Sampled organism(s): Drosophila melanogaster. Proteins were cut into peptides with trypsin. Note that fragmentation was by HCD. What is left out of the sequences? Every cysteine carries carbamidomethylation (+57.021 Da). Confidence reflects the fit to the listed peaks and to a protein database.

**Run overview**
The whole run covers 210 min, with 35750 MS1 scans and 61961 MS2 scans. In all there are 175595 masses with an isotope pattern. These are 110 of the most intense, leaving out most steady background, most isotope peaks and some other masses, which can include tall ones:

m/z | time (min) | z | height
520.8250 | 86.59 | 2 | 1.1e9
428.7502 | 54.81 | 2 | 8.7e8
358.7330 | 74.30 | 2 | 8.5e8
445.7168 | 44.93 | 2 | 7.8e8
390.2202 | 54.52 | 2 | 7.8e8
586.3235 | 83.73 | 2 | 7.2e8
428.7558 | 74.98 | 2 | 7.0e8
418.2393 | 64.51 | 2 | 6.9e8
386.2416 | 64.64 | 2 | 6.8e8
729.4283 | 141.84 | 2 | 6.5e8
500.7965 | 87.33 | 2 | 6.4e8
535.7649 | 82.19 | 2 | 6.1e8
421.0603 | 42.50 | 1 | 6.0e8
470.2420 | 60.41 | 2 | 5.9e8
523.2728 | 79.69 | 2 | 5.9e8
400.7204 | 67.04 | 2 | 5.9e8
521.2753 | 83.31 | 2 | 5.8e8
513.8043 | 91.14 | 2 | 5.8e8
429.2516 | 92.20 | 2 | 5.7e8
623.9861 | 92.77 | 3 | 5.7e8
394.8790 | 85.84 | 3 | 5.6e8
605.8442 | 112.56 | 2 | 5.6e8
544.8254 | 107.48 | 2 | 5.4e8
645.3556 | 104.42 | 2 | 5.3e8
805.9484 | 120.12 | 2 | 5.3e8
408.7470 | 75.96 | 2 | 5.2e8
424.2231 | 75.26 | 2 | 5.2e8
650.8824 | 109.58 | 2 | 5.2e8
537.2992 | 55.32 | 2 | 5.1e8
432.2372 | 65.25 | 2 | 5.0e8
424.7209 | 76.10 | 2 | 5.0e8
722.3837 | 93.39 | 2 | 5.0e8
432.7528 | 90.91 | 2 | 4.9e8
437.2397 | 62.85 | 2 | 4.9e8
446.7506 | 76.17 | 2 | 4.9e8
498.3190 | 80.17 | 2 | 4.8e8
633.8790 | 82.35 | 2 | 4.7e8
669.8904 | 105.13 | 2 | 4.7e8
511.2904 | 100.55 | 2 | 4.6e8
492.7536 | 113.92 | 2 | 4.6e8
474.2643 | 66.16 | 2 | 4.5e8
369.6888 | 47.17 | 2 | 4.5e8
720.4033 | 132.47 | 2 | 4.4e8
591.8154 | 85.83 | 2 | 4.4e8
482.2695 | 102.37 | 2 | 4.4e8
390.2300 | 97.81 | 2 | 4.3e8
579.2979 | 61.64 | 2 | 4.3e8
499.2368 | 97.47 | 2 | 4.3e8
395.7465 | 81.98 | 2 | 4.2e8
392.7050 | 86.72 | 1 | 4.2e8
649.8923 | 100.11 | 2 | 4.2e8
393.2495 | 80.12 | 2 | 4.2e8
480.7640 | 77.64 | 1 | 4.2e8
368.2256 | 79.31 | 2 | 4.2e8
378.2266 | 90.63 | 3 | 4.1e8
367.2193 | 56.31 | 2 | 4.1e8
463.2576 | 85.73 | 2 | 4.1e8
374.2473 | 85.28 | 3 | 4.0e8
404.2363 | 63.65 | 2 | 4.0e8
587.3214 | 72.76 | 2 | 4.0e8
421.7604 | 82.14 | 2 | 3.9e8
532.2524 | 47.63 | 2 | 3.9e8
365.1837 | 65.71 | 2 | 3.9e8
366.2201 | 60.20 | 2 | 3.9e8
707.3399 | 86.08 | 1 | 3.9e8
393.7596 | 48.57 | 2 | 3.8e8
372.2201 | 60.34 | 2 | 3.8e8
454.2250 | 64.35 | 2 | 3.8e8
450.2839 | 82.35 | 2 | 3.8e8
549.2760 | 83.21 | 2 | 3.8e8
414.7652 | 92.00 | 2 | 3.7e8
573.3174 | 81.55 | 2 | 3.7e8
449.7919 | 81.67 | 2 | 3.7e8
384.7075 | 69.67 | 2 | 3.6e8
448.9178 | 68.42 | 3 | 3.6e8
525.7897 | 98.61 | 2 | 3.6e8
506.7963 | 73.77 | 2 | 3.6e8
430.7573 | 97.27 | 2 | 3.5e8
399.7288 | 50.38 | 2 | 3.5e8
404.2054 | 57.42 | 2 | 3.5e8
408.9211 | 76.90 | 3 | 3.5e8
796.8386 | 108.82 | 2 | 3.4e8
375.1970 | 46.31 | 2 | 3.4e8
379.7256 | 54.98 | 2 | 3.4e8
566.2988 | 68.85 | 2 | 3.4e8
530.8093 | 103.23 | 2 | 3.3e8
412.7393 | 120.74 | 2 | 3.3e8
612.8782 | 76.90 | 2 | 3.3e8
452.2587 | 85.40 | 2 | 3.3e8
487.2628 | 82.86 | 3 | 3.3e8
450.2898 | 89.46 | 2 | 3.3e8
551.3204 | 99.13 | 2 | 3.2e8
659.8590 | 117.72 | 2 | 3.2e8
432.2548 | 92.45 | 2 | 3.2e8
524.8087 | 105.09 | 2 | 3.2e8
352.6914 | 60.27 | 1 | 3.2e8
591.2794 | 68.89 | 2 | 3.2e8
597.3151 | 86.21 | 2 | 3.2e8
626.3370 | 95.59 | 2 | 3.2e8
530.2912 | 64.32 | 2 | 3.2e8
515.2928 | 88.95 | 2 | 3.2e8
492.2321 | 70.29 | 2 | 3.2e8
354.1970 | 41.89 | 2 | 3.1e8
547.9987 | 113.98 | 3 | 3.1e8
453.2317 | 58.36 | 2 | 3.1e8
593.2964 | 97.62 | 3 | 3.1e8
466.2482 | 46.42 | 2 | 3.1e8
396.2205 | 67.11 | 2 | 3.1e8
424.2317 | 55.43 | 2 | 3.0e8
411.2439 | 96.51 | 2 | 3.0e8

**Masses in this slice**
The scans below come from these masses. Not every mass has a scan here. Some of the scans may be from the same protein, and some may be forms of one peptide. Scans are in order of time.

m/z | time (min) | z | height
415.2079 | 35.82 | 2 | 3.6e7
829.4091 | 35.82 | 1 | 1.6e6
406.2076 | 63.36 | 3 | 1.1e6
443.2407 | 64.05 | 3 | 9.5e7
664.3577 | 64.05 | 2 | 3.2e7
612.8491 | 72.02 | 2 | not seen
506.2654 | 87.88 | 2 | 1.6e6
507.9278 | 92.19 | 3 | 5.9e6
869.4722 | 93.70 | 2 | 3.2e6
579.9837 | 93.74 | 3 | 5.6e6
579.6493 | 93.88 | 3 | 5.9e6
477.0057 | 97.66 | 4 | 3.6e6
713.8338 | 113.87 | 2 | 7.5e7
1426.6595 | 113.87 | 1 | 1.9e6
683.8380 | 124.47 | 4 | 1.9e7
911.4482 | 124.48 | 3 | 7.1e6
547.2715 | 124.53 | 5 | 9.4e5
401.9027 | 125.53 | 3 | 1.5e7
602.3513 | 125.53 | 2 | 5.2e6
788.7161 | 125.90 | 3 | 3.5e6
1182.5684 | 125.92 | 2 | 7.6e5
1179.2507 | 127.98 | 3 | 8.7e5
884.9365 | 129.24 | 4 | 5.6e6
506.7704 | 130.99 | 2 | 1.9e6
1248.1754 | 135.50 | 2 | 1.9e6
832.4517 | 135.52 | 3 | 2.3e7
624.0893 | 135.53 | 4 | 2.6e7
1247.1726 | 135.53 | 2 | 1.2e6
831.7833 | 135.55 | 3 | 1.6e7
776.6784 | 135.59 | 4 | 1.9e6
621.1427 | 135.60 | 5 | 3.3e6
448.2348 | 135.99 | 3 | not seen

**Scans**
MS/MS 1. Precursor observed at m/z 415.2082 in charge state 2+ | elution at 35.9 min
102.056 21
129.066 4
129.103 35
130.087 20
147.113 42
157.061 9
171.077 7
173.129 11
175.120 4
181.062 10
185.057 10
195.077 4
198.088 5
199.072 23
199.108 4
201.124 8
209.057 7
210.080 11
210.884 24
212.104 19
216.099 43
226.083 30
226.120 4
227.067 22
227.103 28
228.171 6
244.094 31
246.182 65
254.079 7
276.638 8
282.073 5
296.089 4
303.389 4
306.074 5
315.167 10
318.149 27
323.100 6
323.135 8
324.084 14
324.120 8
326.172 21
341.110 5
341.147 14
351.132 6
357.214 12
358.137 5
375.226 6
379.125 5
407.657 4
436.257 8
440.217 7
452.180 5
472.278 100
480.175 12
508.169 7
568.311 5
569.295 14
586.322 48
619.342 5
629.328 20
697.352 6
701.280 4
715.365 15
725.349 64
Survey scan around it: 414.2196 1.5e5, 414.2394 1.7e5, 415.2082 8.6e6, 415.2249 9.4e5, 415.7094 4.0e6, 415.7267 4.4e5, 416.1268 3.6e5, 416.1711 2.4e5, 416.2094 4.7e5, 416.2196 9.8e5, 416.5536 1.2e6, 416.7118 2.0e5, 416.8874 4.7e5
Rank 1: NENPEVK [99%]
Source protein: Larval cuticle protein 4 (Lcp4, P07189)
Explained peaks:
102.056 21 imm(E)
129.066 4 ?
129.103 35 y1-H2O
130.087 20 y1-NH3
147.113 42 y1
157.061 9 ?
171.077 7 ?
173.129 11 ?
175.120 4 ?
181.062 10 ?
185.057 10 ?
195.077 4 ?
198.088 5 ?
199.072 23 ?
199.108 4 int. PE-CO
201.124 8 ?
209.057 7 ?
210.080 11 ?
210.884 24 ?
212.104 19 int. NP
216.099 43 a2
226.083 30 b2-H2O
226.120 4 ?
227.067 22 b2-NH3
227.103 28 int. PE
228.171 6 y2-H2O
244.094 31 b2
246.182 65 y2
254.079 7 ?
276.638 8 ?
282.073 5 ?
296.089 4 ?
303.389 4 ?
306.074 5 ?
315.167 10 ?
318.149 27 ?
323.100 6 ?
323.135 8 int. ENP-H2O
324.084 14 ?
324.120 8 ?
326.172 21 int. PEV
341.110 5 b3-NH3
341.147 14 int. ENP
351.132 6 ?
357.214 12 y3-H2O
358.137 5 b3
375.226 6 y3
379.125 5 ?
407.657 4 ?
436.257 8 ?
440.217 7 int. NPEV
452.180 5 ?
472.278 100 y4
480.175 12 ?
508.169 7 ?
568.311 5 y5-H2O
569.295 14 y5-NH3
586.322 48 y5
619.342 5 ?
629.328 20 ?
697.352 6 y6-H2O
701.280 4 ?
715.365 15 y6
725.349 64 ?

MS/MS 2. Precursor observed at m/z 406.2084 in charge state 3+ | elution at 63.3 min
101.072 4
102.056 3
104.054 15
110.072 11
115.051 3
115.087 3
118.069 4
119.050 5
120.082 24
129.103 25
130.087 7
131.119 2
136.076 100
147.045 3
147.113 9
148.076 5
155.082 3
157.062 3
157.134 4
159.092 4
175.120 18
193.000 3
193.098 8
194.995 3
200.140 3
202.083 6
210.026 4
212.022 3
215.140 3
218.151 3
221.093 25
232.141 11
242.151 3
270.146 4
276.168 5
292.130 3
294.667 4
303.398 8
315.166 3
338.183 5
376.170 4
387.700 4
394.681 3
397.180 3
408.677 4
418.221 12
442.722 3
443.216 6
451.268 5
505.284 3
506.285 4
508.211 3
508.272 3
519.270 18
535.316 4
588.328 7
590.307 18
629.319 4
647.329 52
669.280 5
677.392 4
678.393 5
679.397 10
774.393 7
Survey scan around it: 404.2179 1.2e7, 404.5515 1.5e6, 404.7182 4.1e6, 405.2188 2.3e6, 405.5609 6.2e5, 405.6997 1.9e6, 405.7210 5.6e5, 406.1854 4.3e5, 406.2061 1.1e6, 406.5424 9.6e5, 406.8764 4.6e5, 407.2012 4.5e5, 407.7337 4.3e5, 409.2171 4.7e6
Rank 1: SNLQADHLYR [90%]
Source protein: NADH dehydrogenase (ubiquinone) 23 kDa subunit (ND-23, Q9VF27)
Explained peaks:
101.072 4 imm(Q)
102.056 3 ?
104.054 15 ?
110.072 11 imm(H)
115.051 3 ?
115.087 3 ?
118.069 4 ?
119.050 5 ?
120.082 24 ?
129.103 25 ?
130.087 7 ?
131.119 2 ?
136.076 100 imm(Y)
147.045 3 ?
147.113 9 ?
148.076 5 ?
155.082 3 ?
157.062 3 ?
157.134 4 ?
159.092 4 ?
175.120 18 y1
193.000 3 ?
193.098 8 ?
194.995 3 ?
200.140 3 ?
202.083 6 b2
210.026 4 ?
212.022 3 ?
215.140 3 ?
218.151 3 ?
221.093 25 ?
232.141 11 ?
242.151 3 ?
270.146 4 ?
276.168 5 ?
292.130 3 ?
294.667 4 y4++
303.398 8 ?
315.166 3 b3
338.183 5 y2
376.170 4 ?
387.700 4 y6++
394.681 3 ?
397.180 3 ?
408.677 4 ?
418.221 12 ?
442.722 3 y7-H2O++
443.216 6 ?
451.268 5 y3
505.284 3 ?
506.285 4 ?
508.211 3 ?
508.272 3 y8++
519.270 18 ?
535.316 4 ?
588.328 7 y4
590.307 18 ?
629.319 4 ?
647.329 52 ?
669.280 5 ?
677.392 4 ?
678.393 5 ?
679.397 10 ?
774.393 7 y6

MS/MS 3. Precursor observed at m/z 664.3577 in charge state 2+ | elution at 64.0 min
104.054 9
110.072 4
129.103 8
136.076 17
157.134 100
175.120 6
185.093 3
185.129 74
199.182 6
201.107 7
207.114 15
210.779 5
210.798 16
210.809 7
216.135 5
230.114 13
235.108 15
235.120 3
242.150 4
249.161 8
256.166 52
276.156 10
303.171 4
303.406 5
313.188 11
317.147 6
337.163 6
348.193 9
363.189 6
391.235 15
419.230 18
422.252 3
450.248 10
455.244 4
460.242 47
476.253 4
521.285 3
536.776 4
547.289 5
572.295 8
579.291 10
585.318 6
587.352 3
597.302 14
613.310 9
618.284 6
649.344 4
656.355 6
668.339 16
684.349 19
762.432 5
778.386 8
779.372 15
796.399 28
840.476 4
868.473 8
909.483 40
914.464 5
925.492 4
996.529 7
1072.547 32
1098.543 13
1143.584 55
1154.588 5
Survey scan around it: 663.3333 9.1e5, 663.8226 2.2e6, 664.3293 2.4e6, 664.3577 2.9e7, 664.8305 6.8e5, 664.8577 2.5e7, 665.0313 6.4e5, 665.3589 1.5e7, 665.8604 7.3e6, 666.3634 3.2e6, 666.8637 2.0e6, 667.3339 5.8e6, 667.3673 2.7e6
Rank 1: AIAYIQAHPSKE [99%]
Source protein: Larval cuticle protein 4 (Lcp4, P07189)
Explained peaks:
104.054 9 ?
110.072 4 imm(H)
129.103 8 ?
136.076 17 imm(Y)
157.134 100 a2
175.120 6 ?
185.093 3 int. PS
185.129 74 b2
199.182 6 ?
201.107 7 ?
207.114 15 int. AY-CO
210.779 5 ?
210.798 16 ?
210.809 7 ?
216.135 5 int. SK
230.114 13 ?
235.108 15 int. AY
235.120 3 int. HP
242.150 4 int. IQ
249.161 8 ?
256.166 52 b3
276.156 10 y2
303.171 4 ?
303.406 5 ?
313.188 11 int. IQA
317.147 6 ?
337.163 6 int. QAH
348.193 9 int. IAY
363.189 6 y3
391.235 15 a4
419.230 18 b4
422.252 3 ?
450.248 10 int. IQAH
455.244 4 y8++
460.242 47 y4
476.253 4 int. AYIQ
521.285 3 ?
536.776 4 y9++
547.289 5 ?
572.295 8 y10++
579.291 10 y5-H2O
585.318 6 ?
587.352 3 ?
597.302 14 y5
613.310 9 ?
618.284 6 ?
649.344 4 ?
656.355 6 ?
668.339 16 y6
684.349 19 ?
762.432 5 ?
778.386 8 y7-H2O
779.372 15 y7-NH3
796.399 28 y7
840.476 4 a8
868.473 8 b8
909.483 40 y8
914.464 5 ?
925.492 4 ?
996.529 7 ?
1072.547 32 y9
1098.543 13 ?
1143.584 55 y10
1154.588 5 ?

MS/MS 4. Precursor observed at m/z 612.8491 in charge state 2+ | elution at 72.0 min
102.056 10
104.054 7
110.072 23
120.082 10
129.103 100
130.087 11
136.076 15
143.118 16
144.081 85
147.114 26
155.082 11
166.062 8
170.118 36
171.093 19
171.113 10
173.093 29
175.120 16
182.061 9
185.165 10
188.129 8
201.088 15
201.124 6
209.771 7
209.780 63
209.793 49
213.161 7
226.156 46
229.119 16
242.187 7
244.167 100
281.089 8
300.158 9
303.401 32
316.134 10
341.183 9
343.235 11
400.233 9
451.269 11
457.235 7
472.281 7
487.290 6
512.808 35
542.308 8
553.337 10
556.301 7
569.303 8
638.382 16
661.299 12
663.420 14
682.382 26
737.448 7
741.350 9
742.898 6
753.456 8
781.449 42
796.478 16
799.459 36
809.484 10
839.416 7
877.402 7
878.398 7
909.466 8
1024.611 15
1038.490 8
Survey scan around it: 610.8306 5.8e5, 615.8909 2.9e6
Rank 1: AEPKDIVEVPK [99%]
Source protein: NADH dehydrogenase (ubiquinone) 23 kDa subunit (ND-23, Q9VF27)
Explained peaks:
102.056 10 imm(E)
104.054 7 ?
110.072 23 ?
120.082 10 ?
129.103 100 y1-H2O
130.087 11 y1-NH3
136.076 15 ?
143.118 16 ?
144.081 85 ?
147.114 26 y1
155.082 11 ?
166.062 8 ?
170.118 36 ?
171.093 19 ?
171.113 10 ?
173.093 29 a2
175.120 16 ?
182.061 9 ?
185.165 10 ?
188.129 8 ?
201.088 15 b2
201.124 6 ?
209.771 7 ?
209.780 63 ?
209.793 49 ?
213.161 7 ?
226.156 46 y2-H2O
229.119 16 ?
242.187 7 ?
244.167 100 y2
281.089 8 ?
300.158 9 ?
303.401 32 ?
316.134 10 ?
341.183 9 int. PKD
343.235 11 y3
400.233 9 y7++
451.269 11 ?
457.235 7 int. DIVE
472.281 7 y4
487.290 6 ?
512.808 35 y9++
542.308 8 ?
553.337 10 y5-H2O
556.301 7 ?
569.303 8 ?
638.382 16 ?
661.299 12 ?
663.420 14 ?
682.382 26 int. PKDIVE
737.448 7 ?
741.350 9 ?
742.898 6 ?
753.456 8 ?
781.449 42 y7-H2O
796.478 16 ?
799.459 36 y7
809.484 10 ?
839.416 7 ?
877.402 7 ?
878.398 7 ?
909.466 8 ?
1024.611 15 y9
1038.490 8 ?

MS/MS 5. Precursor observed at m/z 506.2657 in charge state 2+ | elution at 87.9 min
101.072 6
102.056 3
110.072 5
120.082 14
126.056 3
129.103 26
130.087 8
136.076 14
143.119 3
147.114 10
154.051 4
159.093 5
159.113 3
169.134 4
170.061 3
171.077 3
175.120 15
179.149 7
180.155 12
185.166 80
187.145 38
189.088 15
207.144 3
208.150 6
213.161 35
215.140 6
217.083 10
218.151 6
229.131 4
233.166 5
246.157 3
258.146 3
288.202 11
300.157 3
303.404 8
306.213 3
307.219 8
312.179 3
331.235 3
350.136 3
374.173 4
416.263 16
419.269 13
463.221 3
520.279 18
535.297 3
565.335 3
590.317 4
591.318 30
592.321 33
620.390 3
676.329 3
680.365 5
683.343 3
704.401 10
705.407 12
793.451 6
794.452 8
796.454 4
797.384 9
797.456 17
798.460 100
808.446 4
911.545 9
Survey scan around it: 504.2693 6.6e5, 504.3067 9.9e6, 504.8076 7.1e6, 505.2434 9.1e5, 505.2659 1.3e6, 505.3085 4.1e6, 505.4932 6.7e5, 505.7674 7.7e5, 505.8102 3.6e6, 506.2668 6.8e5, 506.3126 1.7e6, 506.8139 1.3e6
Rank 1: TINYPFEK [75%]
Source protein: NADH dehydrogenase (ubiquinone) 23 kDa subunit (ND-23, Q9VF27), if the peptide is right
Explained peaks:
101.072 6 ?
102.056 3 imm(E)
110.072 5 ?
120.082 14 imm(F)
126.056 3 ?
129.103 26 y1-H2O
130.087 8 y1-NH3
136.076 14 imm(Y)
143.119 3 ?
147.114 10 y1
154.051 4 ?
159.093 5 ?
159.113 3 ?
169.134 4 ?
170.061 3 ?
171.077 3 ?
175.120 15 ?
179.149 7 ?
180.155 12 ?
185.166 80 ?
187.145 38 a2
189.088 15 ?
207.144 3 ?
208.150 6 ?
213.161 35 ?
215.140 6 b2
217.083 10 ?
218.151 6 ?
229.131 4 ?
233.166 5 ?
246.157 3 ?
258.146 3 y2-H2O
288.202 11 ?
300.157 3 ?
303.404 8 ?
306.213 3 ?
307.219 8 ?
312.179 3 ?
331.235 3 ?
350.136 3 ?
374.173 4 ?
416.263 16 ?
419.269 13 ?
463.221 3 ?
520.279 18 y4
535.297 3 ?
565.335 3 ?
590.317 4 ?
591.318 30 ?
592.321 33 ?
620.390 3 ?
676.329 3 ?
680.365 5 ?
683.343 3 y5
704.401 10 ?
705.407 12 ?
793.451 6 ?
794.452 8 ?
796.454 4 ?
797.384 9 y6
797.456 17 ?
798.460 100 ?
808.446 4 ?
911.545 9 ?

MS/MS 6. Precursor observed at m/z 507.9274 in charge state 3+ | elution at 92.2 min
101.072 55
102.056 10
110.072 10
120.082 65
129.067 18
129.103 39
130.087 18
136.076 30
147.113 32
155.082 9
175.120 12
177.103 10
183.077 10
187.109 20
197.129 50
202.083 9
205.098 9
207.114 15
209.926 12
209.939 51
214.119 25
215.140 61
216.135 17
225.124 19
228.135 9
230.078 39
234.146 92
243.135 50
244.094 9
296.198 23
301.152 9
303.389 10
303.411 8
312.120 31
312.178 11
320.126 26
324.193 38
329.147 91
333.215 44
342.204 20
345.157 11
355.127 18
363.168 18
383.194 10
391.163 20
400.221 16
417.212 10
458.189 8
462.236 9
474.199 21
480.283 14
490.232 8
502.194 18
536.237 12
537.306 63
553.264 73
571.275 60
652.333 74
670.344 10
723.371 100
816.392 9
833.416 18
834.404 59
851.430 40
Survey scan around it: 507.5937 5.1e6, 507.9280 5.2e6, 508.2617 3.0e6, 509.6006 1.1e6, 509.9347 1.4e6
Rank 1: ELVNDVQADGFVSK with an M+1 precursor [99%]
Source protein: Larval cuticle protein 4 (Lcp4, P07189)
Explained peaks:
101.072 55 imm(Q)
102.056 10 a1
110.072 10 ?
120.082 65 imm(F)
129.067 18 ?
129.103 39 y1-H2O
130.087 18 y1-NH3
136.076 30 ?
147.113 32 y1
155.082 9 ?
175.120 12 ?
177.103 10 int. GF-CO
183.077 10 ?
187.109 20 int. VS
197.129 50 ?
202.083 9 int. ND-CO
205.098 9 int. GF
207.114 15 ?
209.926 12 ?
209.939 51 ?
214.119 25 int. VN
215.140 61 a2
216.135 17 y2-H2O
225.124 19 b2-H2O
228.135 9 int. VQ
230.078 39 int. ND
234.146 92 y2
243.135 50 b2
244.094 9 int. ADG
296.198 23 ?
301.152 9 ?
303.389 10 ?
303.411 8 ?
312.120 31 ?
312.178 11 ?
320.126 26 int. DGF
324.193 38 b3-H2O
329.147 91 int. VND
333.215 44 y3
342.204 20 b3
345.157 11 ?
355.127 18 ?
363.168 18 ?
383.194 10 ?
391.163 20 int. ADGF
400.221 16 ?
417.212 10 y8-H2O++
458.189 8 ?
462.236 9 ?
474.199 21 ?
480.283 14 y4
490.232 8 ?
502.194 18 ?
536.237 12 ?
537.306 63 y5
553.264 73 b5-H2O
571.275 60 b5
652.333 74 y6
670.344 10 b6
723.371 100 y7
816.392 9 ?
833.416 18 y8-H2O
834.404 59 y8-NH3
851.430 40 y8

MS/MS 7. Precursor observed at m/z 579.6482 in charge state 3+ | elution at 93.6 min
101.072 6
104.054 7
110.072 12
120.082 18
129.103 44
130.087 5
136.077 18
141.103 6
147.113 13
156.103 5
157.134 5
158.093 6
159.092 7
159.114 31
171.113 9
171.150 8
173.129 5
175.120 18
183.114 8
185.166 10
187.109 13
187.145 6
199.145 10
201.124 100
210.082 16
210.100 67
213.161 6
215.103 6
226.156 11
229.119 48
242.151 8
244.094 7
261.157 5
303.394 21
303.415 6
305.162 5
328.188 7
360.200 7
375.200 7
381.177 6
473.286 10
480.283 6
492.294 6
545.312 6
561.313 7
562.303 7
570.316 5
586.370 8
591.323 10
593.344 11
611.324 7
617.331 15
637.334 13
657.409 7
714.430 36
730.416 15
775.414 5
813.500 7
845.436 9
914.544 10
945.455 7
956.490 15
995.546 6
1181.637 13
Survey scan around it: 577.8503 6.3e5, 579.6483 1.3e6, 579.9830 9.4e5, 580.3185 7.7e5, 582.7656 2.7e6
Rank 1: DIVEVPKGYVYVNNK [99%]
Source protein: NADH dehydrogenase (ubiquinone) 23 kDa subunit (ND-23, Q9VF27)
Explained peaks:
101.072 6 ?
104.054 7 ?
110.072 12 ?
120.082 18 ?
129.103 44 y1-H2O
130.087 5 y1-NH3
136.077 18 imm(Y)
141.103 6 ?
147.113 13 y1
156.103 5 ?
157.134 5 ?
158.093 6 ?
159.092 7 ?
159.114 31 ?
171.113 9 ?
171.150 8 ?
173.129 5 ?
175.120 18 ?
183.114 8 ?
185.166 10 ?
187.109 13 ?
187.145 6 ?
199.145 10 ?
201.124 100 a2
210.082 16 ?
210.100 67 ?
213.161 6 ?
215.103 6 ?
226.156 11 ?
229.119 48 b2
242.151 8 ?
244.094 7 ?
261.157 5 y2
303.394 21 ?
303.415 6 ?
305.162 5 ?
328.188 7 b3
360.200 7 ?
375.200 7 y3
381.177 6 ?
473.286 10 ?
480.283 6 ?
492.294 6 ?
545.312 6 int. PKGYV
561.313 7 ?
562.303 7 ?
570.316 5 ?
586.370 8 ?
591.323 10 y10++
593.344 11 ?
611.324 7 ?
617.331 15 ?
637.334 13 y5
657.409 7 ?
714.430 36 ?
730.416 15 ?
775.414 5 ?
813.500 7 ?
845.436 9 ?
914.544 10 ?
945.455 7 ?
956.490 15 y8
995.546 6 ?
1181.637 13 y10

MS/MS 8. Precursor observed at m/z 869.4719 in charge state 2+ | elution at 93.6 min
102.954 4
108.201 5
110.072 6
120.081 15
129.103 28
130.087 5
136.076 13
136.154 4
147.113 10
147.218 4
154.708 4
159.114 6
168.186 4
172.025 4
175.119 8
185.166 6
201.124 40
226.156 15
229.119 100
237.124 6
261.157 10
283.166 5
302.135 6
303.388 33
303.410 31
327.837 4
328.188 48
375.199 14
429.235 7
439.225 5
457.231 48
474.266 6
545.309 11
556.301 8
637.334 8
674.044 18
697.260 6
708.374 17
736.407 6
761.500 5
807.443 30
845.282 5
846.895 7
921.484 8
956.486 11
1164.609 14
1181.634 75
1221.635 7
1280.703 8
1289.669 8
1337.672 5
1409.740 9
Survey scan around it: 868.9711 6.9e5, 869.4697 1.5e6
Rank 1: DIVEVPKGYVYVNNK with an M+1 precursor [99%]
Source protein: NADH dehydrogenase (ubiquinone) 23 kDa subunit (ND-23, Q9VF27)
Explained peaks:
102.954 4 ?
108.201 5 ?
110.072 6 ?
120.081 15 ?
129.103 28 y1-H2O
130.087 5 y1-NH3
136.076 13 imm(Y)
136.154 4 ?
147.113 10 y1
147.218 4 ?
154.708 4 ?
159.114 6 ?
168.186 4 ?
172.025 4 ?
175.119 8 ?
185.166 6 ?
201.124 40 a2
226.156 15 int. PK
229.119 100 b2
237.124 6 ?
261.157 10 y2
283.166 5 ?
302.135 6 ?
303.388 33 ?
303.410 31 ?
327.837 4 ?
328.188 48 b3
375.199 14 y3
429.235 7 a4
439.225 5 ?
457.231 48 b4
474.266 6 y4
545.309 11 int. PKGYV
556.301 8 b5
637.334 8 y5
674.044 18 ?
697.260 6 ?
708.374 17 int. PKGYVY
736.407 6 y6
761.500 5 ?
807.443 30 ?
845.282 5 ?
846.895 7 ?
921.484 8 ?
956.486 11 y8
1164.609 14 y10-NH3
1181.634 75 y10
1221.635 7 ?
1280.703 8 y11
1289.669 8 ?
1337.672 5 ?
1409.740 9 y12

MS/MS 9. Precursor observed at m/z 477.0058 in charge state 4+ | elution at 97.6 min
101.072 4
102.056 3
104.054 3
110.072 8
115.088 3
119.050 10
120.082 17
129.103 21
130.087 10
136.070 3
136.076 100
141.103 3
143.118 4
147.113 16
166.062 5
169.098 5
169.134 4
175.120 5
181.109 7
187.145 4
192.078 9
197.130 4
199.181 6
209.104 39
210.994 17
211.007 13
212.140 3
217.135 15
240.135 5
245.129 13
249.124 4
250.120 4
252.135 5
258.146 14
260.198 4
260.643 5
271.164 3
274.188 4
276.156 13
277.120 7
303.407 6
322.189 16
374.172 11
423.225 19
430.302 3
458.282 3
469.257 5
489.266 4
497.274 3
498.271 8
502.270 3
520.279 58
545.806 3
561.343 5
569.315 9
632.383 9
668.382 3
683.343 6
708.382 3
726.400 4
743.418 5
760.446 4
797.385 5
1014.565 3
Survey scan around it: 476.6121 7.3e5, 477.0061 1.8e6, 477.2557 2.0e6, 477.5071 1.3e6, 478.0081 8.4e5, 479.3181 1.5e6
Rank 1: AHIFKEPATINYPFEK [99%]
Source protein: NADH dehydrogenase (ubiquinone) 23 kDa subunit (ND-23, Q9VF27)
Explained peaks:
101.072 4 ?
102.056 3 imm(E)
104.054 3 ?
110.072 8 imm(H)
115.088 3 ?
119.050 10 ?
120.082 17 imm(F)
129.103 21 y1-H2O
130.087 10 y1-NH3
136.070 3 ?
136.076 100 imm(Y)
141.103 3 int. PA-CO
143.118 4 ?
147.113 16 y1
166.062 5 ?
169.098 5 int. PA
169.134 4 ?
175.120 5 ?
181.109 7 a2
187.145 4 ?
192.078 9 ?
197.130 4 ?
199.181 6 ?
209.104 39 b2
210.994 17 ?
211.007 13 ?
212.140 3 ?
217.135 15 int. PF-CO
240.135 5 ?
245.129 13 int. PF
249.124 4 int. FE-CO
250.120 4 ?
252.135 5 ?
258.146 14 y2-H2O
260.198 4 ?
260.643 5 y4++
271.164 3 ?
274.188 4 ?
276.156 13 y2
277.120 7 int. FE
303.407 6 ?
322.189 16 b3
374.172 11 int. PFE
423.225 19 y3
430.302 3 ?
458.282 3 ?
469.257 5 b4
489.266 4 b9-H2O++
497.274 3 int. PATIN
498.271 8 b9++
502.270 3 y4-H2O
520.279 58 y4
545.806 3 b10-H2O++
561.343 5 ?
569.315 9 ?
632.383 9 ?
668.382 3 ?
683.343 6 y5
708.382 3 b6-H2O
726.400 4 b6
743.418 5 ?
760.446 4 ?
797.385 5 y6
1014.565 3 ?

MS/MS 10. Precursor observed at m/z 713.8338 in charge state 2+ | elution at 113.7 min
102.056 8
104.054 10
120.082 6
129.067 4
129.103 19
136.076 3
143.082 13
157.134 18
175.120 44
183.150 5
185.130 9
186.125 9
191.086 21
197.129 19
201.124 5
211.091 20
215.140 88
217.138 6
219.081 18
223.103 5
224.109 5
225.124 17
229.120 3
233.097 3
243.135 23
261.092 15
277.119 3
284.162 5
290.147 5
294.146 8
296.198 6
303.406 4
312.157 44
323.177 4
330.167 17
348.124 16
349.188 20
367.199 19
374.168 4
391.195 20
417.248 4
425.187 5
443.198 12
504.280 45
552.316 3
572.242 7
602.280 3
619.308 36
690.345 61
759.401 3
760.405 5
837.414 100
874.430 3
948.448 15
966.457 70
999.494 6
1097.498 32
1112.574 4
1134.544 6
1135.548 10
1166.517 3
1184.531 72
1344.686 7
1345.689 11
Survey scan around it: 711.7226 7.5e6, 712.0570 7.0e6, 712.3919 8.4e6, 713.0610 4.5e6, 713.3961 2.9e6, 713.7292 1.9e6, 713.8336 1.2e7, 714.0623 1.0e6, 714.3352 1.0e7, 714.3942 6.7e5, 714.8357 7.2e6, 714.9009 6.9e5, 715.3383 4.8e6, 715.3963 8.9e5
Rank 1: ELSMEFADITDR [99%]
Source protein: NADH dehydrogenase (ubiquinone) 23 kDa subunit (ND-23, Q9VF27)
Explained peaks:
102.056 8 a1
104.054 10 imm(M)
120.082 6 imm(F)
129.067 4 ?
129.103 19 ?
136.076 3 ?
143.082 13 ?
157.134 18 ?
175.120 44 y1
183.150 5 ?
185.130 9 ?
186.125 9 ?
191.086 21 int. SM-CO
197.129 19 ?
201.124 5 int. LS
211.091 20 ?
215.140 88 a2
217.138 6 ?
219.081 18 int. SM
223.103 5 ?
224.109 5 ?
225.124 17 b2-H2O
229.120 3 int. DI
233.097 3 int. ME-CO
243.135 23 b2
261.092 15 int. ME
277.119 3 int. EF
284.162 5 ?
290.147 5 y2
294.146 8 ?
296.198 6 ?
303.406 4 ?
312.157 44 b3-H2O
323.177 4 ?
330.167 17 b3
348.124 16 int. SME
349.188 20 ?
367.199 19 ?
374.168 4 y3-NH3
391.195 20 y3
417.248 4 ?
425.187 5 ?
443.198 12 b4-H2O
504.280 45 y4
552.316 3 ?
572.242 7 b5-H2O
602.280 3 y5-NH3
619.308 36 y5
690.345 61 y6
759.401 3 ?
760.405 5 ?
837.414 100 y7
874.430 3 ?
948.448 15 y8-H2O
966.457 70 y8
999.494 6 ?
1097.498 32 y9
1112.574 4 ?
1134.544 6 ?
1135.548 10 ?
1166.517 3 y10-H2O
1184.531 72 y10
1344.686 7 ?
1345.689 11 ?

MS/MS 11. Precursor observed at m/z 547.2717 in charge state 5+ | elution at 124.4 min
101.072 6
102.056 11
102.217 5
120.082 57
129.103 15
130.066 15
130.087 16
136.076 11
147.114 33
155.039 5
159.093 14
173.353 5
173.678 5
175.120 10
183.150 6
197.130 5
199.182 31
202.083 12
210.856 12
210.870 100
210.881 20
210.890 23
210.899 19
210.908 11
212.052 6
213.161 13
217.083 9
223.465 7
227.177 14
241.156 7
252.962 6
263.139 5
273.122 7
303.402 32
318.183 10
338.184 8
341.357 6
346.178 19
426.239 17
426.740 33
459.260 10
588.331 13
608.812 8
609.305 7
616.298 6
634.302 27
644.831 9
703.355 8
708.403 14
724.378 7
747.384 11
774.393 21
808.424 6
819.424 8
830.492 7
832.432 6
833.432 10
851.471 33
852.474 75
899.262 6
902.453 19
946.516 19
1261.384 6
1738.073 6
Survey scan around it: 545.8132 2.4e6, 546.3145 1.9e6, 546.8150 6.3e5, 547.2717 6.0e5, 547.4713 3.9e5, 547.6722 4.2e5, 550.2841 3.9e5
Compared with scan 2, this peptide measures about 1515.72 Da heavier. The peaks in common include scan 2's y1, y2, y4 and y6.
Rank 1: LLCNGDKWESEIASNLQADHLYR [90%]
Source protein: NADH dehydrogenase (ubiquinone) 23 kDa subunit (ND-23, Q9VF27)
Explained peaks:
101.072 6 imm(Q)
102.056 11 imm(E)
102.217 5 ?
120.082 57 ?
129.103 15 ?
130.066 15 ?
130.087 16 ?
136.076 11 imm(Y)
147.114 33 ?
155.039 5 ?
159.093 14 imm(W)
173.353 5 ?
173.678 5 ?
175.120 10 y1
183.150 6 ?
197.130 5 ?
199.182 31 a2
202.083 12 ?
210.856 12 ?
210.870 100 ?
210.881 20 ?
210.890 23 ?
210.899 19 ?
210.908 11 ?
212.052 6 ?
213.161 13 ?
217.083 9 ?
223.465 7 ?
227.177 14 b2
241.156 7 ?
252.962 6 ?
263.139 5 ?
273.122 7 ?
303.402 32 ?
318.183 10 ?
338.184 8 y2
341.357 6 ?
346.178 19 ?
426.239 17 ?
426.740 33 ?
459.260 10 ?
588.331 13 y4
608.812 8 y10++
609.305 7 ?
616.298 6 ?
634.302 27 ?
644.831 9 ?
703.355 8 y5
708.403 14 ?
724.378 7 ?
747.384 11 ?
774.393 21 y6
808.424 6 ?
819.424 8 ?
830.492 7 ?
832.432 6 ?
833.432 10 ?
851.471 33 ?
852.474 75 ?
899.262 6 ?
902.453 19 y7
946.516 19 ?
1261.384 6 ?
1738.073 6 ?

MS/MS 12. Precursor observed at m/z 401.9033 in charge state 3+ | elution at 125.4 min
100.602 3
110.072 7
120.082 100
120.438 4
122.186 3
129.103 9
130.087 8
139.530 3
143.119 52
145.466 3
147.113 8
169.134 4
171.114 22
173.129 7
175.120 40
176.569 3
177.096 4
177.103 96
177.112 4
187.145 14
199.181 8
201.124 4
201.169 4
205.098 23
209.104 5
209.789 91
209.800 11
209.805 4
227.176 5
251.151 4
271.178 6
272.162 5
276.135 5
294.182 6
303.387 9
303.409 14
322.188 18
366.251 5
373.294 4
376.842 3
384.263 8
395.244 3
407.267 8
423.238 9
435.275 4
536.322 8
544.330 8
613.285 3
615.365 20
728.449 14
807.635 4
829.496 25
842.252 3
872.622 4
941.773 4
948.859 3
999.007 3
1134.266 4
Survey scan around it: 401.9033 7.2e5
Rank 1: GFAVTLAHIFK [99%]
Source protein: NADH dehydrogenase (ubiquinone) 23 kDa subunit (ND-23, Q9VF27)
Explained peaks:
100.602 3 ?
110.072 7 imm(H)
120.082 100 imm(F)
120.438 4 ?
122.186 3 ?
129.103 9 y1-H2O
130.087 8 y1-NH3
139.530 3 ?
143.119 52 int. AV-CO
145.466 3 ?
147.113 8 y1
169.134 4 ?
171.114 22 int. AV
173.129 7 int. VT-CO
175.120 40 ?
176.569 3 ?
177.096 4 ?
177.103 96 a2
177.112 4 ?
187.145 14 ?
199.181 8 ?
201.124 4 int. VT
201.169 4 ?
205.098 23 b2
209.104 5 int. AH
209.789 91 ?
209.800 11 ?
209.805 4 ?
227.176 5 ?
251.151 4 int. HI
271.178 6 ?
272.162 5 int. AVT
276.135 5 b3
294.182 6 y2
303.387 9 ?
303.409 14 ?
322.188 18 int. LAH
366.251 5 ?
373.294 4 ?
376.842 3 ?
384.263 8 ?
395.244 3 ?
407.267 8 y3
423.238 9 int. TLAH
435.275 4 int. LAHI
536.322 8 ?
544.330 8 y4
613.285 3 ?
615.365 20 y5
728.449 14 y6
807.635 4 ?
829.496 25 y7
842.252 3 ?
872.622 4 ?
941.773 4 ?
948.859 3 ?
999.007 3 ?
1134.266 4 ?

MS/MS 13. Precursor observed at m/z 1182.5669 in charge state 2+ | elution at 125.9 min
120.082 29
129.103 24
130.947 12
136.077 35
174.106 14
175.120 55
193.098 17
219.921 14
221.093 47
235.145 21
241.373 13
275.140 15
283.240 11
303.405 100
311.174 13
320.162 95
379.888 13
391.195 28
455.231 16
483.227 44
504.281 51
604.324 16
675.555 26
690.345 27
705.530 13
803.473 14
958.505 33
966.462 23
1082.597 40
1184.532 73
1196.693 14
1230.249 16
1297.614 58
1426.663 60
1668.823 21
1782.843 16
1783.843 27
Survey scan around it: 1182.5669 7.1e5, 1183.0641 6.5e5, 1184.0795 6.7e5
Compared with scan 10, this peptide measures about 937.47 Da heavier. Recurring here: that scan's y1, y3, y4, y6, y8 and y10.
Rank 1: GYVYVNNKELSMEFADITDR [99%]
Source protein: NADH dehydrogenase (ubiquinone) 23 kDa subunit (ND-23, Q9VF27)
Explained peaks:
120.082 29 imm(F)
129.103 24 ?
130.947 12 ?
136.077 35 imm(Y)
174.106 14 ?
175.120 55 y1
193.098 17 a2
219.921 14 ?
221.093 47 b2
235.145 21 ?
241.373 13 ?
275.140 15 ?
283.240 11 ?
303.405 100 ?
311.174 13 ?
320.162 95 b3
379.888 13 ?
391.195 28 y3
455.231 16 a4
483.227 44 b4
504.281 51 y4
604.324 16 ?
675.555 26 ?
690.345 27 y6
705.530 13 ?
803.473 14 ?
958.505 33 ?
966.462 23 y8
1082.597 40 ?
1184.532 73 y10
1196.693 14 ?
1230.249 16 ?
1297.614 58 y11
1426.663 60 y12
1668.823 21 ?
1782.843 16 y15
1783.843 27 y15 isotope

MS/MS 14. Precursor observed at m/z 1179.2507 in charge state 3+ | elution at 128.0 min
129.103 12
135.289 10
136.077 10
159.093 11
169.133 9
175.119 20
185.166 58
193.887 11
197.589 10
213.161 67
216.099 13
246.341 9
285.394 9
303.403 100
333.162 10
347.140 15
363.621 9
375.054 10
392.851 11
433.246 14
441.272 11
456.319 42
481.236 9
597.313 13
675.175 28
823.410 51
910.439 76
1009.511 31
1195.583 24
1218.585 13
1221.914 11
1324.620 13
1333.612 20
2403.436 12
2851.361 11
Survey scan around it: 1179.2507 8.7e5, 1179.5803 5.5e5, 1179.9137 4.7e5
Rank 1: LVLDNGSAASATGDVHGNIDGVFEWVSPEGEHVR with an M+1 precursor [55%] or LVLDNGSAASATGDVHGN[+0.9840]IDGVFEWVSPEGEHVR [20%] or LVLDN[+0.9840]GSAASATGDVHGNIDGVFEWVSPEGEHVR [15%]
Source protein: Larval cuticle protein 4 (Lcp4, P07189)
Explained peaks, assuming the first:
129.103 12 ?
135.289 10 ?
136.077 10 ?
159.093 11 imm(W)
169.133 9 ?
175.119 20 y1
185.166 58 a2
193.887 11 ?
197.589 10 ?
213.161 67 b2
216.099 13 int. GSA
246.341 9 ?
285.394 9 ?
303.403 100 ?
333.162 10 ?
347.140 15 ?
363.621 9 ?
375.054 10 ?
392.851 11 ?
433.246 14 ?
441.272 11 b4
456.319 42 ?
481.236 9 ?
597.313 13 y5
675.175 28 ?
823.410 51 y7
910.439 76 y8
1009.511 31 y9
1195.583 24 y10
1218.585 13 ?
1221.914 11 ?
1324.620 13 y11
1333.612 20 ?
2403.436 12 ?
2851.361 11 ?

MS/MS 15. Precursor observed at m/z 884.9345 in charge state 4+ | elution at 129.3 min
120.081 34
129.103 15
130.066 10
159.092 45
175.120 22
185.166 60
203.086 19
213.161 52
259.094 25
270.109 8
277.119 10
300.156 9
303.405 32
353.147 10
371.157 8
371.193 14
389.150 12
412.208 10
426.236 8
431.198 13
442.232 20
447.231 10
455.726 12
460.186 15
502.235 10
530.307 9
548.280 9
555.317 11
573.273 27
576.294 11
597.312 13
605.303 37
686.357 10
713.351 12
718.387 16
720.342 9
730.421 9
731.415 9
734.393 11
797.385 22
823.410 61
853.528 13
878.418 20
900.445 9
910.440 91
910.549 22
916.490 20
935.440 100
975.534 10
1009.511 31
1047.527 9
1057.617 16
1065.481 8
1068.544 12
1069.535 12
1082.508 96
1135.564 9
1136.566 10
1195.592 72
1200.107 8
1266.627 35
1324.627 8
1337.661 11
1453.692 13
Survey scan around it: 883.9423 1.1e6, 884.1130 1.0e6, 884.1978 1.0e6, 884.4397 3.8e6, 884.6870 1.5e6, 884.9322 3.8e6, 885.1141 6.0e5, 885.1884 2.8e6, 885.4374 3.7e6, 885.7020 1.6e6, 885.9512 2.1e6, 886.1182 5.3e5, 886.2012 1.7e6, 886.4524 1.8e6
Rank 1: LVLDNGSAASATGDVHGNIDGVFEWVSPEGEHVR with an M+2 precursor [85%]
Source protein: Larval cuticle protein 4 (Lcp4, P07189)
Explained peaks:
120.081 34 imm(F)
129.103 15 ?
130.066 10 ?
159.092 45 imm(W)
175.120 22 y1
185.166 60 a2
203.086 19 ?
213.161 52 b2
259.094 25 ?
270.109 8 ?
277.119 10 int. FE
300.156 9 ?
303.405 32 ?
353.147 10 ?
371.157 8 int. SPEG
371.193 14 ?
389.150 12 ?
412.208 10 y7++
426.236 8 ?
431.198 13 ?
442.232 20 int. VLDN
447.231 10 ?
455.726 12 y8++
460.186 15 ?
502.235 10 int. EWVS
530.307 9 ?
548.280 9 ?
555.317 11 b5
573.273 27 ?
576.294 11 ?
597.312 13 y5
605.303 37 ?
686.357 10 ?
713.351 12 ?
718.387 16 ?
720.342 9 ?
730.421 9 ?
731.415 9 ?
734.393 11 ?
797.385 22 ?
823.410 61 y7
853.528 13 ?
878.418 20 ?
900.445 9 ?
910.440 91 y8
910.549 22 ?
916.490 20 ?
935.440 100 ?
975.534 10 ?
1009.511 31 y9
1047.527 9 ?
1057.617 16 ?
1065.481 8 ?
1068.544 12 ?
1069.535 12 ?
1082.508 96 y19++
1135.564 9 ?
1136.566 10 ?
1195.592 72 y10
1200.107 8 ?
1266.627 35 ?
1324.627 8 y11
1337.661 11 ?
1453.692 13 y12-H2O

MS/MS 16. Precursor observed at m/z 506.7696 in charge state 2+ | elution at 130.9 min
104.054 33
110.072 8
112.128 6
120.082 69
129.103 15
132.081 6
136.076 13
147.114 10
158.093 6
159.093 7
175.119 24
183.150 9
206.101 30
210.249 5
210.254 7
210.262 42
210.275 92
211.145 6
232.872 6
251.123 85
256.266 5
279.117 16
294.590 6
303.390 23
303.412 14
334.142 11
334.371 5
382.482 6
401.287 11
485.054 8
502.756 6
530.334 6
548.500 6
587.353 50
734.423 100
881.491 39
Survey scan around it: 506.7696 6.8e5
Rank 1: MFFGELLR [99%]
Source protein: NADH dehydrogenase (ubiquinone) 23 kDa subunit (ND-23, Q9VF27)
Explained peaks:
104.054 33 imm(M)
110.072 8 ?
112.128 6 ?
120.082 69 imm(F)
129.103 15 ?
132.081 6 ?
136.076 13 ?
147.114 10 ?
158.093 6 y1-NH3
159.093 7 ?
175.119 24 y1
183.150 9 ?
206.101 30 ?
210.249 5 ?
210.254 7 ?
210.262 42 ?
210.275 92 ?
211.145 6 ?
232.872 6 ?
251.123 85 a2
256.266 5 ?
279.117 16 b2
294.590 6 ?
303.390 23 ?
303.412 14 ?
334.142 11 int. FGE
334.371 5 ?
382.482 6 ?
401.287 11 y3
485.054 8 ?
502.756 6 ?
530.334 6 y4
548.500 6 ?
587.353 50 y5
734.423 100 y6
881.491 39 y7

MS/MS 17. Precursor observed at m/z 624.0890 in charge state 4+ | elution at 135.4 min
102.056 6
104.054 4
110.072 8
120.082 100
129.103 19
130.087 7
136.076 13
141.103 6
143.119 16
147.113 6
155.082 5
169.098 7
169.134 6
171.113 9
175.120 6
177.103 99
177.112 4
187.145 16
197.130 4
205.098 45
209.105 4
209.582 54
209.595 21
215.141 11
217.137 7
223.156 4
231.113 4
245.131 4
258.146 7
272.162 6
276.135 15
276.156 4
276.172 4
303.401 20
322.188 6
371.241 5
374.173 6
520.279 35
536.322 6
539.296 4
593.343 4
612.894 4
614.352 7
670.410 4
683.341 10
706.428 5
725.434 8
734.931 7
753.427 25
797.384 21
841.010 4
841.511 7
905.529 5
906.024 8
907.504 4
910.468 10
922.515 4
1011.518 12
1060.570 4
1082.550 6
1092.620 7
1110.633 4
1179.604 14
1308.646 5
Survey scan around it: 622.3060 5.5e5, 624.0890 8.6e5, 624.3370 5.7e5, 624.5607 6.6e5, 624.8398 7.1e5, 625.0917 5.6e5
Against scan 9, the neutral mass is about 588.33 Da heavier. The peaks in common include scan 9's y1, y2, y4, y5 and y6.
Rank 1: GFAVTLAHIFKEPATINYPFEK [99%]
Source protein: NADH dehydrogenase (ubiquinone) 23 kDa subunit (ND-23, Q9VF27)
Explained peaks:
102.056 6 imm(E)
104.054 4 ?
110.072 8 imm(H)
120.082 100 imm(F)
129.103 19 y1-H2O
130.087 7 y1-NH3
136.076 13 imm(Y)
141.103 6 int. PA-CO
143.119 16 int. AV-CO
147.113 6 y1
155.082 5 ?
169.098 7 int. PA
169.134 6 ?
171.113 9 int. AV
175.120 6 ?
177.103 99 a2
177.112 4 ?
187.145 16 int. TL-CO
197.130 4 int. TL-H2O
205.098 45 b2
209.105 4 int. AH
209.582 54 ?
209.595 21 ?
215.141 11 int. TL
217.137 7 ?
223.156 4 ?
231.113 4 ?
245.131 4 int. PF
258.146 7 y2-H2O
272.162 6 int. AVT
276.135 15 b3
276.156 4 y2
276.172 4 int. FK
303.401 20 ?
322.188 6 int. LAH
371.241 5 ?
374.173 6 int. PFE
520.279 35 y4
536.322 6 ?
539.296 4 ?
593.343 4 b11++
612.894 4 ?
614.352 7 ?
670.410 4 ?
683.341 10 y5
706.428 5 ?
725.434 8 ?
734.931 7 ?
753.427 25 ?
797.384 21 y6
841.010 4 ?
841.511 7 ?
905.529 5 ?
906.024 8 ?
907.504 4 ?
910.468 10 y7
922.515 4 ?
1011.518 12 y8
1060.570 4 ?
1082.550 6 y9
1092.620 7 ?
1110.633 4 ?
1179.604 14 y10
1308.646 5 y11

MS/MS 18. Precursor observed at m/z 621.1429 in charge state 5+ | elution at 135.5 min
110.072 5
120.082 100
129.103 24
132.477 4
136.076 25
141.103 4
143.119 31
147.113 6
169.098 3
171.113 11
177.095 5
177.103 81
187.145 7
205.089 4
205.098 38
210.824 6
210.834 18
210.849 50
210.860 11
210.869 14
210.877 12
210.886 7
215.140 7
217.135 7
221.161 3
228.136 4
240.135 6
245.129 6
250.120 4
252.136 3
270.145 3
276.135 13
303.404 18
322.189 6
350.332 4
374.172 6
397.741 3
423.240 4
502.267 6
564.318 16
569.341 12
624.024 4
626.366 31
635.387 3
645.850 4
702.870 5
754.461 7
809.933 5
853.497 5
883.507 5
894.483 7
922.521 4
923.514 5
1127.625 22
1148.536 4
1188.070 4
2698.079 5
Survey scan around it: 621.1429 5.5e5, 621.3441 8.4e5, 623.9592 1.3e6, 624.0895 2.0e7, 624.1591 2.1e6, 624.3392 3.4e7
Rank 1: GFAVTLAHIFKEPATINYPFEKGPLSPR with an M+1 precursor [90%]
Source protein: NADH dehydrogenase (ubiquinone) 23 kDa subunit (ND-23, Q9VF27)
Explained peaks:
110.072 5 imm(H)
120.082 100 imm(F)
129.103 24 ?
132.477 4 ?
136.076 25 imm(Y)
141.103 4 int. PA-CO
143.119 31 int. AV-CO
147.113 6 ?
169.098 3 int. PA
171.113 11 int. AV
177.095 5 ?
177.103 81 a2
187.145 7 int. TL-CO
205.089 4 ?
205.098 38 b2
210.824 6 ?
210.834 18 ?
210.849 50 ?
210.860 11 ?
210.869 14 ?
210.877 12 ?
210.886 7 ?
215.140 7 int. TL
217.135 7 int. PF-CO
221.161 3 ?
228.136 4 y4-NH3++
240.135 6 ?
245.129 6 int. PF
250.120 4 ?
252.136 3 int. PAT-H2O
270.145 3 int. PAT
276.135 13 b3
303.404 18 ?
322.189 6 int. LAH
350.332 4 ?
374.172 6 int. PFE
397.741 3 ?
423.240 4 int. TLAH
502.267 6 int. FKEP
564.318 16 y10++
569.341 12 y5
624.024 4 ?
626.366 31 y6
635.387 3 ?
645.850 4 y11++
702.870 5 y12++
754.461 7 y7
809.933 5 y14++
853.497 5 ?
883.507 5 y8
894.483 7 ?
922.521 4 ?
923.514 5 ?
1127.625 22 y10
1148.536 4 ?
1188.070 4 ?
2698.079 5 ?

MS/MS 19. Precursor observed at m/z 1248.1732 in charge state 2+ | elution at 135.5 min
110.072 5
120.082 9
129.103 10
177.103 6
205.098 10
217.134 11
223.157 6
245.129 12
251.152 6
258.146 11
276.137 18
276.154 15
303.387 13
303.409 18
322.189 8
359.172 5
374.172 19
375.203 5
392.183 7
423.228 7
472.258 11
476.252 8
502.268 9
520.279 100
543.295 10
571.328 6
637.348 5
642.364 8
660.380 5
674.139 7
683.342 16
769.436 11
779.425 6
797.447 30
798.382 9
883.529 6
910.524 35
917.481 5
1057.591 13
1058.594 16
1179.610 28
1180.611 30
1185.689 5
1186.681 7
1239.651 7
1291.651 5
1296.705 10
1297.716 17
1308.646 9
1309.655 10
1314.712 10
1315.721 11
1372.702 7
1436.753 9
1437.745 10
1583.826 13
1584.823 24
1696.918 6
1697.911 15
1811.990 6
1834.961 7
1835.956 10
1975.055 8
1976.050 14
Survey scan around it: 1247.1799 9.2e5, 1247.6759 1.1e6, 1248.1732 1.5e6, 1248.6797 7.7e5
Rank 1: GFAVTLAHIFKEPATINYPFEK with an M+2 precursor [98%]
Source protein: NADH dehydrogenase (ubiquinone) 23 kDa subunit (ND-23, Q9VF27)
Explained peaks:
110.072 5 imm(H)
120.082 9 imm(F)
129.103 10 y1-H2O
177.103 6 a2
205.098 10 b2
217.134 11 int. PF-CO
223.157 6 int. HI-CO
245.129 12 int. PF
251.152 6 int. HI
258.146 11 y2-H2O
276.137 18 b3
276.154 15 y2
303.387 13 ?
303.409 18 ?
322.189 8 int. LAH
359.172 5 ?
374.172 19 int. PFE
375.203 5 b4
392.183 7 ?
423.228 7 y3
472.258 11 ?
476.252 8 b5
502.268 9 y4-H2O
520.279 100 y4
543.295 10 ?
571.328 6 b6-H2O
637.348 5 ?
642.364 8 b7-H2O
660.380 5 b7
674.139 7 ?
683.342 16 y5
769.436 11 ?
779.425 6 b8-H2O
797.447 30 ?
798.382 9 ?
883.529 6 ?
910.524 35 b9
917.481 5 y15++
1057.591 13 b10
1058.594 16 b10 isotope
1179.610 28 y10
1180.611 30 y10 isotope
1185.689 5 b11
1186.681 7 ?
1239.651 7 ?
1291.651 5 ?
1296.705 10 b12-H2O
1297.716 17 b12-NH3
1308.646 9 y11
1309.655 10 y11 isotope
1314.712 10 b12
1315.721 11 b12 isotope
1372.702 7 ?
1436.753 9 y12
1437.745 10 y12 isotope
1583.826 13 y13
1584.823 24 y13 isotope
1696.918 6 b16
1697.911 15 b16 isotope
1811.990 6 ?
1834.961 7 ?
1835.956 10 ?
1975.055 8 ?
1976.050 14 ?

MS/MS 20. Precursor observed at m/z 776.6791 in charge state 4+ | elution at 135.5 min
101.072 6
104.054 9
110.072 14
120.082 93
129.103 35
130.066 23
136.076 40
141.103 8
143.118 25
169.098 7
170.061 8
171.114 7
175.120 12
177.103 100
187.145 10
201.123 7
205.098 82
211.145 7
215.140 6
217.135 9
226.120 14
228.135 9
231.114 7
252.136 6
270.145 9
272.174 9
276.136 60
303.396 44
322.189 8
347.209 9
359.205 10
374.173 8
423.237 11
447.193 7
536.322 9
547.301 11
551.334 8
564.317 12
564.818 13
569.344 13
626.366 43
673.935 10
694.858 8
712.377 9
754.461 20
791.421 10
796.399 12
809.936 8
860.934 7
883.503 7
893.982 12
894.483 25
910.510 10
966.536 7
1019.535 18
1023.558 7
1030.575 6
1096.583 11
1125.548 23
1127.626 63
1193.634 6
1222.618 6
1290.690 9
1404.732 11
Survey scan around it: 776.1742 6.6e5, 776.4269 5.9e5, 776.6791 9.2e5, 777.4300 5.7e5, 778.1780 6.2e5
Rank 1: GFAVTLAHIFKEPATINYPFEKGPLSPR with an M+3 precursor [99%]
Source protein: NADH dehydrogenase (ubiquinone) 23 kDa subunit (ND-23, Q9VF27)
Explained peaks:
101.072 6 ?
104.054 9 ?
110.072 14 imm(H)
120.082 93 imm(F)
129.103 35 ?
130.066 23 ?
136.076 40 imm(Y)
141.103 8 int. PA-CO
143.118 25 int. AV-CO
169.098 7 int. PA
170.061 8 ?
171.114 7 int. AV
175.120 12 y1
177.103 100 a2
187.145 10 int. TL-CO
201.123 7 int. VT
205.098 82 b2
211.145 7 int. PL
215.140 6 int. TL
217.135 9 ?
226.120 14 ?
228.135 9 y4-NH3++
231.114 7 ?
252.136 6 int. PAT-H2O
270.145 9 int. PAT
272.174 9 y2
276.136 60 b3
303.396 44 ?
322.189 8 int. LAH
347.209 9 ?
359.205 10 y3
374.173 8 int. PFE
423.237 11 int. TLAH
447.193 7 ?
536.322 9 ?
547.301 11 ?
551.334 8 y5-H2O
564.317 12 y10++
564.818 13 y10++ isotope
569.344 13 y5
626.366 43 y6
673.935 10 ?
694.858 8 ?
712.377 9 ?
754.461 20 y7
791.421 10 ?
796.399 12 ?
809.936 8 y14++
860.934 7 ?
883.503 7 y8
893.982 12 y16++
894.483 25 y16++ isotope
910.510 10 ?
966.536 7 ?
1019.535 18 ?
1023.558 7 ?
1030.575 6 y9
1096.583 11 ?
1125.548 23 ?
1127.626 63 y10
1193.634 6 ?
1222.618 6 ?
1290.690 9 y11
1404.732 11 y12

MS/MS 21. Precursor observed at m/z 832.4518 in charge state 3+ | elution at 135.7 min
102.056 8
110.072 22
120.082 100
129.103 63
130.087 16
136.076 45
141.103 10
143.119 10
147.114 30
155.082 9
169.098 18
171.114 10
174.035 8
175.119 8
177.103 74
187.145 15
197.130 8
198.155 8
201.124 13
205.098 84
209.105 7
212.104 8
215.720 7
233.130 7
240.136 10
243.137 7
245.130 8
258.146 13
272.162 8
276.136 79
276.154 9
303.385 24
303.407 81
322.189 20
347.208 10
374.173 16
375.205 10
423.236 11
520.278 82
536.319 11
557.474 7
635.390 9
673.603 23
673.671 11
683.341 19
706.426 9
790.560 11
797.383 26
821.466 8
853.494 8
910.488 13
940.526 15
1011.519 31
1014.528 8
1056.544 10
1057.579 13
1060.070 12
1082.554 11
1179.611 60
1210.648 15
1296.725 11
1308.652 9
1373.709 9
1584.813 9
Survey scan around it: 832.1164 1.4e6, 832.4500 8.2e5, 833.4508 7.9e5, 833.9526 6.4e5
Rank 1: GFAVTLAHIFKEPATINYPFEK with an M+2 precursor [99%]
Source protein: NADH dehydrogenase (ubiquinone) 23 kDa subunit (ND-23, Q9VF27)
Explained peaks:
102.056 8 imm(E)
110.072 22 imm(H)
120.082 100 imm(F)
129.103 63 y1-H2O
130.087 16 y1-NH3
136.076 45 imm(Y)
141.103 10 int. PA-CO
143.119 10 int. AV-CO
147.114 30 y1
155.082 9 ?
169.098 18 int. PA
171.114 10 int. AV
174.035 8 ?
175.119 8 ?
177.103 74 a2
187.145 15 ?
197.130 8 ?
198.155 8 ?
201.124 13 int. VT
205.098 84 b2
209.105 7 int. AH
212.104 8 ?
215.720 7 ?
233.130 7 ?
240.136 10 ?
243.137 7 ?
245.130 8 int. PF
258.146 13 y2-H2O
272.162 8 int. AVT
276.136 79 b3
276.154 9 y2
303.385 24 ?
303.407 81 ?
322.189 20 int. LAH
347.208 10 a4
374.173 16 int. PFE
375.205 10 b4
423.236 11 int. TLAH
520.278 82 y4
536.319 11 ?
557.474 7 ?
635.390 9 ?
673.603 23 ?
673.671 11 ?
683.341 19 y5
706.426 9 ?
790.560 11 ?
797.383 26 y6
821.466 8 ?
853.494 8 ?
910.488 13 ?
940.526 15 ?
1011.519 31 y8
1014.528 8 ?
1056.544 10 ?
1057.579 13 b10
1060.070 12 y18++
1082.554 11 y9
1179.611 60 y10
1210.648 15 ?
1296.725 11 b12-H2O
1308.652 9 y11
1373.709 9 ?
1584.813 9 ?

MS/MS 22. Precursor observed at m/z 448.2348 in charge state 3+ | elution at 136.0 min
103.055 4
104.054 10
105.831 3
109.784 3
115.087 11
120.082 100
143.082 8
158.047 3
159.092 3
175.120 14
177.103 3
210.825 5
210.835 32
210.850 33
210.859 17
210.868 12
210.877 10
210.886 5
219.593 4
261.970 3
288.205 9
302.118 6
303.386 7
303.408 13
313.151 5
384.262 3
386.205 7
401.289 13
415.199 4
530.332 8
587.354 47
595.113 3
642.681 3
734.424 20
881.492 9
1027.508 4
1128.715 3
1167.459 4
Compared with scan 16, this peptide measures about 330.16 Da heavier. Shared peaks include scan 16's y1, y3, y4, y5, y6 and y7.
Rank 1: AASTMFFGELLR [99%]
Source protein: NADH dehydrogenase (ubiquinone) 23 kDa subunit (ND-23, Q9VF27)
Explained peaks:
103.055 4 ?
104.054 10 imm(M)
105.831 3 ?
109.784 3 ?
115.087 11 a2
120.082 100 imm(F)
143.082 8 b2
158.047 3 ?
159.092 3 ?
175.120 14 y1
177.103 3 ?
210.825 5 ?
210.835 32 ?
210.850 33 ?
210.859 17 ?
210.868 12 ?
210.877 10 ?
210.886 5 ?
219.593 4 ?
261.970 3 ?
288.205 9 y2
302.118 6 ?
303.386 7 ?
303.408 13 ?
313.151 5 b4-H2O
384.262 3 y3-NH3
386.205 7 ?
401.289 13 y3
415.199 4 ?
530.332 8 y4
587.354 47 y5
595.113 3 ?
642.681 3 ?
734.424 20 y6
881.492 9 y7
1027.508 4 ?
1128.715 3 ?
1167.459 4 ?

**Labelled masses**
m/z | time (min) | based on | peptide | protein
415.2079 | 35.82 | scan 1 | NENPEVK | Lcp4
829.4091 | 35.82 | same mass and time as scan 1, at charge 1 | NENPEVK | Lcp4
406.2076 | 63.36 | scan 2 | SNLQADHLYR | ND-23
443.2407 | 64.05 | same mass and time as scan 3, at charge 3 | AIAYIQAHPSKE | Lcp4
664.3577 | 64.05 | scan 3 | AIAYIQAHPSKE | Lcp4
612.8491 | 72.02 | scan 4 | AEPKDIVEVPK | ND-23
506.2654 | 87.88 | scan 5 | TINYPFEK (uncertain) | ND-23, if the peptide is right
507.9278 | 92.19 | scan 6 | ELVNDVQADGFVSK with an M+1 precursor | Lcp4
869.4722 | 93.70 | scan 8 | DIVEVPKGYVYVNNK with an M+1 precursor | ND-23
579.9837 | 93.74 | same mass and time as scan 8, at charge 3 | DIVEVPKGYVYVNNK with an M+1 precursor | ND-23
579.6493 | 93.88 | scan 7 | DIVEVPKGYVYVNNK | ND-23
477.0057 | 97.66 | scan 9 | AHIFKEPATINYPFEK | ND-23
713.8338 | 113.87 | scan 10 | ELSMEFADITDR | ND-23
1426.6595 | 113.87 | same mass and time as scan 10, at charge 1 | ELSMEFADITDR | ND-23
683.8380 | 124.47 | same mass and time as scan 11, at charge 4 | LLCNGDKWESEIASNLQADHLYR | ND-23
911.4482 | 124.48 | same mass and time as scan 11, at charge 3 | LLCNGDKWESEIASNLQADHLYR | ND-23
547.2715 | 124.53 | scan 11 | LLCNGDKWESEIASNLQADHLYR | ND-23
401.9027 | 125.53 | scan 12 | GFAVTLAHIFK | ND-23
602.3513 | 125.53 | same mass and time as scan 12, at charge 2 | GFAVTLAHIFK | ND-23
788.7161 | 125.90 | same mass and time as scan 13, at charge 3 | GYVYVNNKELSMEFADITDR | ND-23
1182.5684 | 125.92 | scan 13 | GYVYVNNKELSMEFADITDR | ND-23
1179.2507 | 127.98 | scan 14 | LVLDNGSAASATGDVHGNIDGVFEWVSPEGEHVR with an M+1 precursor (uncertain) | Lcp4
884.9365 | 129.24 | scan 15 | LVLDNGSAASATGDVHGNIDGVFEWVSPEGEHVR with an M+2 precursor | Lcp4
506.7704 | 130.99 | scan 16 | MFFGELLR | ND-23
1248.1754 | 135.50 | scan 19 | GFAVTLAHIFKEPATINYPFEK with an M+2 precursor | ND-23
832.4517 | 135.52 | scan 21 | GFAVTLAHIFKEPATINYPFEK with an M+2 precursor | ND-23
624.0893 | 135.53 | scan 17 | GFAVTLAHIFKEPATINYPFEK | ND-23
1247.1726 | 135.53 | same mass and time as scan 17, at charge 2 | GFAVTLAHIFKEPATINYPFEK | ND-23
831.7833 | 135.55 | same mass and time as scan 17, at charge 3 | GFAVTLAHIFKEPATINYPFEK | ND-23
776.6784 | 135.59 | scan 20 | GFAVTLAHIFKEPATINYPFEKGPLSPR with an M+3 precursor | ND-23
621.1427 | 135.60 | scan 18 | GFAVTLAHIFKEPATINYPFEKGPLSPR with an M+1 precursor | ND-23
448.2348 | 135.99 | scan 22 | AASTMFFGELLR | ND-23

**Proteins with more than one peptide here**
- Scans 1, 3, 6, 14 and 15: 4 peptides of Larval cuticle protein 4 (Lcp4, P07189). These scans cover residues 17-71 and 101-112 of its 112 residues.
- Scans 2, 4, 7, 8, 9, 10, 11, 12, 13, 16, 17, 18, 19, 20, 21 and 22: 12 peptides of NADH dehydrogenase (ubiquinone) 23 kDa subunit (ND-23, Q9VF27). These scans cover residues 31-101 and 195-217 of its 217 residues. Scan 5 may belong here too.